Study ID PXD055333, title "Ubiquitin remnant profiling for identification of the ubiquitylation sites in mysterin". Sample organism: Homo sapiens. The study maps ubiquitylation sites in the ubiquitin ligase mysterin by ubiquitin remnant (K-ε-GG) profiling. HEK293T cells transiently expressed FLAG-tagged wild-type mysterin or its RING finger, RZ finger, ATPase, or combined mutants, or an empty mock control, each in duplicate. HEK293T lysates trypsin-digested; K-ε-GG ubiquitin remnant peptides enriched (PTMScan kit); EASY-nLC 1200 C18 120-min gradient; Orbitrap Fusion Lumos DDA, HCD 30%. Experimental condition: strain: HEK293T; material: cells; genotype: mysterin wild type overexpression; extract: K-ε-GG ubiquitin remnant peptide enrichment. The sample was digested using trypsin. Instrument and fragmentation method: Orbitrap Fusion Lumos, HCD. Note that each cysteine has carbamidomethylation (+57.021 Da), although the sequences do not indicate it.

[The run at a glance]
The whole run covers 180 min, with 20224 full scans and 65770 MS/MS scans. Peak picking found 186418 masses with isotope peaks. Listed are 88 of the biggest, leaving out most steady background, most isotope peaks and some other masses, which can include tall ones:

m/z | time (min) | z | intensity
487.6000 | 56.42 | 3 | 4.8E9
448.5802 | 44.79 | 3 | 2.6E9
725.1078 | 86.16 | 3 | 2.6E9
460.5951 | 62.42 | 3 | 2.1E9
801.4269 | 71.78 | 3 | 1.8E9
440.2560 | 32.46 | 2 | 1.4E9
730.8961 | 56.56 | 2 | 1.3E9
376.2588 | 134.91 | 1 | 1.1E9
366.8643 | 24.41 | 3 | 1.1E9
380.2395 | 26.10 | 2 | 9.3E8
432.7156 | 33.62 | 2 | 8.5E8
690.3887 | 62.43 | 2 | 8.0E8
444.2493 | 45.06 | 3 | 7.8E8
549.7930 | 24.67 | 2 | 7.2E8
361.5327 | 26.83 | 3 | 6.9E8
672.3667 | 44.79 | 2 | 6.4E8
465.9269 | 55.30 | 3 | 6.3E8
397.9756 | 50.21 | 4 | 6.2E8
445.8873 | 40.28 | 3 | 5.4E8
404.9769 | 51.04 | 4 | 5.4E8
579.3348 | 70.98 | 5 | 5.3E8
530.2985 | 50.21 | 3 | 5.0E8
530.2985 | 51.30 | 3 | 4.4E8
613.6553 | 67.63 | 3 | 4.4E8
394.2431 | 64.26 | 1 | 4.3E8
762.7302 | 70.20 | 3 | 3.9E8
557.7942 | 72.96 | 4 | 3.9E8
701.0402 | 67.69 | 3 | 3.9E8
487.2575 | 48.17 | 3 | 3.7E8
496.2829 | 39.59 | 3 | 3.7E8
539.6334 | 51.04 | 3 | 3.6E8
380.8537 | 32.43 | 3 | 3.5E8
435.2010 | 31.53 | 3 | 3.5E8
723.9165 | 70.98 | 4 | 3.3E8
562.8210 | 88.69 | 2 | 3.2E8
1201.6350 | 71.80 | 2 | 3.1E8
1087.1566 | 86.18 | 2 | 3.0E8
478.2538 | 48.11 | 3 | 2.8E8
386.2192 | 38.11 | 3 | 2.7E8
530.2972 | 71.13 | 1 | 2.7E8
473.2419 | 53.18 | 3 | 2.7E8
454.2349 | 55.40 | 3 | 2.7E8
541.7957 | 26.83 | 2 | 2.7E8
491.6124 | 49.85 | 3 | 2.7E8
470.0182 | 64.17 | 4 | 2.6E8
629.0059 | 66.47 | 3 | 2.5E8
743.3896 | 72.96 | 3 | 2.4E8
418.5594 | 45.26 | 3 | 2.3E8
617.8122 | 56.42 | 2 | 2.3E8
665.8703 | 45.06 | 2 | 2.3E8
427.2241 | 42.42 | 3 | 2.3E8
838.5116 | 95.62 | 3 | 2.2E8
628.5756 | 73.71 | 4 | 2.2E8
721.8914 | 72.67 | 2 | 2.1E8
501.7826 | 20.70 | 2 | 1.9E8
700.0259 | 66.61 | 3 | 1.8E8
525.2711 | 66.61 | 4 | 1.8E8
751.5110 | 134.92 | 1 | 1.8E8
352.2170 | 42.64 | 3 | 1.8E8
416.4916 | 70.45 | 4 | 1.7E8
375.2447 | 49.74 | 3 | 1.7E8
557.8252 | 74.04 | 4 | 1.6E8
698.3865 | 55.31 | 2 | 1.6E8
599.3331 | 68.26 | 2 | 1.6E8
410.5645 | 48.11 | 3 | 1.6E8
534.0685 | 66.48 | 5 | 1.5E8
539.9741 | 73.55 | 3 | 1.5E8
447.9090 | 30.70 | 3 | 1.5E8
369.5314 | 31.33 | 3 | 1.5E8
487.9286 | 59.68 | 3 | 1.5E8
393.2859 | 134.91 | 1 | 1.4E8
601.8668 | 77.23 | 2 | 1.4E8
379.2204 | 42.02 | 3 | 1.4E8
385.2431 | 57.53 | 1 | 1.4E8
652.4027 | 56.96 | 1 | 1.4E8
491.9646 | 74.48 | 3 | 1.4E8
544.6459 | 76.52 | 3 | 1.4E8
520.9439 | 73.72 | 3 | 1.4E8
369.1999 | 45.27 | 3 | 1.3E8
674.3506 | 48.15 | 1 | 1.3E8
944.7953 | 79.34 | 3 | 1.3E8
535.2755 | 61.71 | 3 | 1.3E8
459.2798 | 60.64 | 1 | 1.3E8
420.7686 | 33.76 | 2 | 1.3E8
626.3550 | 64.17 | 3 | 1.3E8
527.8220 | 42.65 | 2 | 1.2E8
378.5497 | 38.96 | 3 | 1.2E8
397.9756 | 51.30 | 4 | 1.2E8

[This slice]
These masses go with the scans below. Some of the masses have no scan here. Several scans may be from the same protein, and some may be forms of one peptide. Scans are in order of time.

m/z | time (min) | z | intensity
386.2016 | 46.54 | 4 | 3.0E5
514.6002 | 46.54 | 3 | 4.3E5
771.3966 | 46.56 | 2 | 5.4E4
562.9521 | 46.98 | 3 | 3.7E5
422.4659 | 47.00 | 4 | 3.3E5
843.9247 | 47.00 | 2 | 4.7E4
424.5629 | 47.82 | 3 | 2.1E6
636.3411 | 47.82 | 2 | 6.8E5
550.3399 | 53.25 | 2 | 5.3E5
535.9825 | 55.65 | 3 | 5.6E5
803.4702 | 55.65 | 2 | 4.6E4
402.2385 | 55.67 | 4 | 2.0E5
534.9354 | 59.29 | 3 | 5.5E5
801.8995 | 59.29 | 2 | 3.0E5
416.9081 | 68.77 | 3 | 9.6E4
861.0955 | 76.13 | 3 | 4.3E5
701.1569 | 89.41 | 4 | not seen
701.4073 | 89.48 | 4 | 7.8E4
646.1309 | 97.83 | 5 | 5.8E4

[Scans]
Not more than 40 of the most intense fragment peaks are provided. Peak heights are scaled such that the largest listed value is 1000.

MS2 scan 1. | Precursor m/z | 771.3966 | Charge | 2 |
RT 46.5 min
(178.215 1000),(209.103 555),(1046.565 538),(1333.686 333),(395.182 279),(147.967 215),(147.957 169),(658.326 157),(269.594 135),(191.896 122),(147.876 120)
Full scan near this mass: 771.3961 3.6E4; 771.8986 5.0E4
Match: AHWTPFEGQK[GG]VK 85% or AHWTPFEGQKVK[GG] 5%
Protein: Multifunctional protein CAD (CAD, P27708)
Annotated peaks (best match): b2 (209.103), b3 (395.182), y8 (1046.565), y10 (1333.686)

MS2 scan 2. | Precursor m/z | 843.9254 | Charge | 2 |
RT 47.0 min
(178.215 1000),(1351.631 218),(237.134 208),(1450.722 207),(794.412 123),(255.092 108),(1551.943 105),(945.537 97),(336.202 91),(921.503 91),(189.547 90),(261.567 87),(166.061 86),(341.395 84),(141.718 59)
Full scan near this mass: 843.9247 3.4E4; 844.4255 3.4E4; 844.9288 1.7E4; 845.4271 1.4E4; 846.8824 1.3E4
Match: VHVDCMTSQK[GG]LVR 90%
Protein: Multifunctional protein CAD (CAD, P27708)
Annotated peaks: b2 (237.134), b3 (336.202), y7 (945.537), y10 (1351.631), y11 (1450.722)

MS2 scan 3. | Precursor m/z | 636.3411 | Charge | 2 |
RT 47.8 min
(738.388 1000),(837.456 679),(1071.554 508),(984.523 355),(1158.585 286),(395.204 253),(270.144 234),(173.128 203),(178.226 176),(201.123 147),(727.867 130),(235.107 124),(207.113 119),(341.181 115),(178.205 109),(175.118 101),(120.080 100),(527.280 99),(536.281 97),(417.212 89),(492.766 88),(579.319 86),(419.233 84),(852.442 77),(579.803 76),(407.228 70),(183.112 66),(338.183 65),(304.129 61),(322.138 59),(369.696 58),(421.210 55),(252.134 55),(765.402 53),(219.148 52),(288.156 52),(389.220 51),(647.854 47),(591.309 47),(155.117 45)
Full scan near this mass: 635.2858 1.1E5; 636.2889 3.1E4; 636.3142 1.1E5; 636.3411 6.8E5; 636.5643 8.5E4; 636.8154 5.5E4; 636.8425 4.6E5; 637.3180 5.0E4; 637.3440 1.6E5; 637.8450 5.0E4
Match: LSSFVTK[GG]GYR 99%
Protein: Multifunctional protein CAD (CAD, P27708)
Annotated peaks: immonium F (120.080), a2 (173.128), y1 (175.118), b2-H2O (183.112), b2 (201.123), internal SF-CO (207.113), internal SF (235.107), b3-H2O (270.144), b3 (288.156), internal SSF-H2O (304.129), internal SSF (322.138), y2 (338.183), y5^2+ (369.696), y3 (395.204), b4-H2O (417.212), y6^2+ (419.233), internal SSFV (421.210), y7^2+ (492.766), y8-H2O^2+ (527.280), y8^2+ (536.281), y9^2+ (579.803), y5 (738.388), y6 (837.456), y7 (984.523), y8 (1071.554), y9 (1158.585)

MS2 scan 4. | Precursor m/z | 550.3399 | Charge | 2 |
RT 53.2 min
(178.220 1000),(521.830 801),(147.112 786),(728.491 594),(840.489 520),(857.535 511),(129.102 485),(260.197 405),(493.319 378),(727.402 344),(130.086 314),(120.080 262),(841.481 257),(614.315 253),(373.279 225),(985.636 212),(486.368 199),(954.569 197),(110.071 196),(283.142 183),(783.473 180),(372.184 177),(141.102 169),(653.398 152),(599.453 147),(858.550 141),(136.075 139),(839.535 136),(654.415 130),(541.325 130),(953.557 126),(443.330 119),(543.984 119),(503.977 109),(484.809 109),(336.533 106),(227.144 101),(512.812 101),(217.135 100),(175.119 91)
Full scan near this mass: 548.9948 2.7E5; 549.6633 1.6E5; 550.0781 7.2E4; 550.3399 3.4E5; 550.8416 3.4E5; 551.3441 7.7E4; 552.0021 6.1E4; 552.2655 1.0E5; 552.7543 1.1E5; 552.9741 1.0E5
Match: K[GG]EEILLIK 99%
Protein: Multifunctional protein CAD (CAD, P27708)
Annotated peaks: y1-H2O (129.102), y1-NH3 (130.086), y1 (147.112), y2 (260.197), b2 (372.184), y3 (373.279), y4 (486.368), precursor-H2O^2+ (541.325), y5 (599.453), b4 (614.315), b5 (727.402), y6 (728.491), y7-H2O (839.535), b6 (840.489), y7 (857.535), b7 (953.557)

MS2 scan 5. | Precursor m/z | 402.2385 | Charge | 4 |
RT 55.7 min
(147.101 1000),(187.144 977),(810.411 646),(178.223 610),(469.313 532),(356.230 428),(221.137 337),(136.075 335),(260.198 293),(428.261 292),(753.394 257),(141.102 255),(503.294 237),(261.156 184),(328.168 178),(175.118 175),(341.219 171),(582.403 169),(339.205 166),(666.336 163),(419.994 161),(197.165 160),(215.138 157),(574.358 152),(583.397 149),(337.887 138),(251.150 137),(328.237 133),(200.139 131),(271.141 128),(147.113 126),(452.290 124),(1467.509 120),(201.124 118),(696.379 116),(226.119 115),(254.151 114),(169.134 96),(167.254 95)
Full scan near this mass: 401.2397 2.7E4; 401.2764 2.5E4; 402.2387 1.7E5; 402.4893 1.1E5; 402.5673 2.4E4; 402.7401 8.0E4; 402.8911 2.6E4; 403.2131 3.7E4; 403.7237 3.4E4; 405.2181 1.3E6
Match: KNILLTIGSYK[GG]NK 99%
Protein: Multifunctional protein CAD (CAD, P27708)
Annotated peaks: immonium Y (136.075), y1 (147.113), b2-NH3 (226.119), y2 (261.156), a3 (328.237), b3-NH3 (339.205), internal NIL (341.219), b3 (356.230), b4-NH3 (452.290), b4 (469.313), y3 (503.294), b5 (582.403), y5 (753.394), y6 (810.411)

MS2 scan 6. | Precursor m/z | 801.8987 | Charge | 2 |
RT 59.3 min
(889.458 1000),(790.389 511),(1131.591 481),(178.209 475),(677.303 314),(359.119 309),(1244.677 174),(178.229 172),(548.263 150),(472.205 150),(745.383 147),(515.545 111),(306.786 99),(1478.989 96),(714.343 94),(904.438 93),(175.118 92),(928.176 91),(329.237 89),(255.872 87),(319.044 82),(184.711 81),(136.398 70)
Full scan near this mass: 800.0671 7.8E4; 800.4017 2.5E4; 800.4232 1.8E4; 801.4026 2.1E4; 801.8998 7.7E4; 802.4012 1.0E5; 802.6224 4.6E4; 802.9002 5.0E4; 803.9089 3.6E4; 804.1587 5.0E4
Match: DDQLK[GG]VIECNVR 99%
Protein: Multifunctional protein CAD (CAD, P27708)
Annotated peaks: y1 (175.118), b3 (359.119), b4 (472.205), y4 (548.263), y5 (677.303), b5 (714.343), y6 (790.389), y7 (889.458), y8 (1131.591), y9 (1244.677)

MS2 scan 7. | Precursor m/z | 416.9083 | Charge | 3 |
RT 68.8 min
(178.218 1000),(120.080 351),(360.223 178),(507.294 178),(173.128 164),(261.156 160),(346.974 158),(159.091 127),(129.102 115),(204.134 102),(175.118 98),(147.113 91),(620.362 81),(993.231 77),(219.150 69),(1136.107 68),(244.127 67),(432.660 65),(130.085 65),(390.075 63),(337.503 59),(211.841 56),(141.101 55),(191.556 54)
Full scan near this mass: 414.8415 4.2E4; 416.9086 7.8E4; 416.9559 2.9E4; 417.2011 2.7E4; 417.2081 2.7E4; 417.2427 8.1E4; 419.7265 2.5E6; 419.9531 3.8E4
Match: SLK[GG]WIFVGGK 99%
Protein: ATPase GET3 (GET3, O43681)
Annotated peaks: immonium F (120.080), y1-H2O (129.102), y1-NH3 (130.085), y1 (147.113), immonium W (159.091), a2 (173.128), y2 (204.134), y3-NH3 (244.127), y3 (261.156), y4 (360.223), y5 (507.294)

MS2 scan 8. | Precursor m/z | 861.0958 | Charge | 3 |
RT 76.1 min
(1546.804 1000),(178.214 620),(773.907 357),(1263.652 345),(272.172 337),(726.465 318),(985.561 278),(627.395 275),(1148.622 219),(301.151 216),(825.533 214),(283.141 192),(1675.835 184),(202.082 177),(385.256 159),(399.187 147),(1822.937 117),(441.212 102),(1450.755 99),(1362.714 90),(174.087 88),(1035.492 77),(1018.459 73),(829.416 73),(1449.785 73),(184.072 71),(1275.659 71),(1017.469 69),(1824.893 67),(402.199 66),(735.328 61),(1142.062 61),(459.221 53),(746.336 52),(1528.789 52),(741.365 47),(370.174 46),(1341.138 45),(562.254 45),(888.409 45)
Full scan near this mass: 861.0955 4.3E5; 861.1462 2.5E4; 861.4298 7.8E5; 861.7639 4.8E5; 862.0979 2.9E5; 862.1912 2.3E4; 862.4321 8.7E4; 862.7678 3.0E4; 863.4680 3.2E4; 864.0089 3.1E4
Match: NSVTGGTAAFEPSVDYCVVK[GG]IPR 99%
Protein: Multifunctional protein CAD (CAD, P27708)
Annotated peaks: a2 (174.087), b2-H2O (184.072), b2 (202.082), y2 (272.172), b3-H2O (283.141), b3 (301.151), y3 (385.256), internal PSVD (399.187), b4 (402.199), b5-H2O (441.212), b5 (459.221), internal PSVDY (562.254), y4 (627.395), y5 (726.465), y12^2+ (773.907), y6 (825.533), y13-H2O^2+ (829.416), y7 (985.561), b11-H2O (1017.469), b11-NH3 (1018.459), y8 (1148.622), y9 (1263.652), y10 (1362.714), y12-H2O (1528.789), y12 (1546.804), y13 (1675.835)

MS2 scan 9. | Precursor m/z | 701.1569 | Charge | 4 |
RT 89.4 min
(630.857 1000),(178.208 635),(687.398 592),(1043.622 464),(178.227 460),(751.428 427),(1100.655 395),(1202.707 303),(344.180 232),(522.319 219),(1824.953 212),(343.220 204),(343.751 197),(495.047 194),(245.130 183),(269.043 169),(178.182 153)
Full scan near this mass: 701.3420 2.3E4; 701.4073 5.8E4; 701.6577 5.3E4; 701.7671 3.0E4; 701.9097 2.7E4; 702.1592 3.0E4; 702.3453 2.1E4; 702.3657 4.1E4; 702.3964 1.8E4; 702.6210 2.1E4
Match: IK[GG]AIVHAVGQELQVTGPFNLQLIAK 60% or another sequence or form 40%
Protein: Multifunctional protein CAD (CAD, P27708), if the peptide is right
Annotated peaks: internal PF (245.130), y9^2+ (522.319), b11^2+ (630.857), b12^2+ (687.398), b13^2+ (751.428), y9 (1043.622), y10 (1100.655)

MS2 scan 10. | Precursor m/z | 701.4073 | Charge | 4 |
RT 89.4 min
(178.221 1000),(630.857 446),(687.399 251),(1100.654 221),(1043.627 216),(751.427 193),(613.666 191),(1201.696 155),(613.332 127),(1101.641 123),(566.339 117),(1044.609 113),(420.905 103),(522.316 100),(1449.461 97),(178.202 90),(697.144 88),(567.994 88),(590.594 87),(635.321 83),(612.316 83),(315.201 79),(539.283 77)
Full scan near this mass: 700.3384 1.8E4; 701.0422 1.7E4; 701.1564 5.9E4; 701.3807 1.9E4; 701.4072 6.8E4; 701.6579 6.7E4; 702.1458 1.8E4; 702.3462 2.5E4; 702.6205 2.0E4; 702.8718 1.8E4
Match: IK[GG]AIVHAVGQELQVTGPFNLQLIAK selected as M+1 90%
Protein: Multifunctional protein CAD (CAD, P27708)
Annotated peaks: b11^3+ (420.905), y9^2+ (522.316), b10^2+ (566.339), b15^3+ (567.994), b11^2+ (630.857), b12^2+ (687.399), b13^2+ (751.427), y9 (1043.627), y10 (1100.654), y11 (1201.696)

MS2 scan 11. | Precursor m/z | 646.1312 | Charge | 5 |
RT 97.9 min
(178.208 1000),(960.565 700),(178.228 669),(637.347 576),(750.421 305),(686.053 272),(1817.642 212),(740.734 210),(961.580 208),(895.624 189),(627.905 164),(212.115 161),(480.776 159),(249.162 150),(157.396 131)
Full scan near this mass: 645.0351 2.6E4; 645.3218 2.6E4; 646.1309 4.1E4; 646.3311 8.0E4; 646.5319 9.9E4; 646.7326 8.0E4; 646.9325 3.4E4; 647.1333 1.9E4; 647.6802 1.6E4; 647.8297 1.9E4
Match: YLDQMEDLYEDFHIVK[GG]LPLLPHEVR 60% or another sequence or form 40%
Protein: ATPase GET3 (GET3, O43681), if the peptide is right
Annotated peaks: a2 (249.162), y8^2+ (480.776), y5 (637.347), y16^3+ (686.053), y6 (750.421), y8 (960.565)

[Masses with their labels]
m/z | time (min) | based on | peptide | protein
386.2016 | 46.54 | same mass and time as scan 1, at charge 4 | AHWTPFEGQK[GG]VK (site uncertain) | CAD
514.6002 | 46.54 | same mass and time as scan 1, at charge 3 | AHWTPFEGQK[GG]VK (site uncertain) | CAD
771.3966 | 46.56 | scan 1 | AHWTPFEGQK[GG]VK (site uncertain) | CAD
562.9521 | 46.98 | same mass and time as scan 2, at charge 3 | VHVDCMTSQK[GG]LVR | CAD
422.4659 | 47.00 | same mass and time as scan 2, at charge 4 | VHVDCMTSQK[GG]LVR | CAD
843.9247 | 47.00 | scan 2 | VHVDCMTSQK[GG]LVR | CAD
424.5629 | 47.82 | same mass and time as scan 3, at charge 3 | LSSFVTK[GG]GYR | CAD
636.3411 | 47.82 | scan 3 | LSSFVTK[GG]GYR | CAD
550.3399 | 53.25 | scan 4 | K[GG]EEILLIK | CAD
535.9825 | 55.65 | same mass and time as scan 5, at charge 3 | KNILLTIGSYK[GG]NK | CAD
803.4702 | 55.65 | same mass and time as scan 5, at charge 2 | KNILLTIGSYK[GG]NK | CAD
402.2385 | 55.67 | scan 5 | KNILLTIGSYK[GG]NK | CAD
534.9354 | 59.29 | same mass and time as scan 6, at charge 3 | DDQLK[GG]VIECNVR | CAD
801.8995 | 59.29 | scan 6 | DDQLK[GG]VIECNVR | CAD
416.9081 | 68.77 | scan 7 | SLK[GG]WIFVGGK | GET3
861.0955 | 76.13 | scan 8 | NSVTGGTAAFEPSVDYCVVK[GG]IPR | CAD
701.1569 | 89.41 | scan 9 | IK[GG]AIVHAVGQELQVTGPFNLQLIAK (uncertain) | CAD, if the peptide is right
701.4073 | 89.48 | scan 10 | IK[GG]AIVHAVGQELQVTGPFNLQLIAK selected as M+1 | CAD
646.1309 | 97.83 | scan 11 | YLDQMEDLYEDFHIVK[GG]LPLLPHEVR (uncertain) | GET3, if the peptide is right

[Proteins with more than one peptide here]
- Scans 1, 2, 3, 4, 5, 6, 8 and 10: 8 peptides of Multifunctional protein CAD (CAD, P27708). These scans cover residues 720-742, 1182-1218, 1313-1325, 1405-1414, 1451-1463, 1618-1625 and 1769-1780 of its 2225 residues. Scan 9 may belong here too.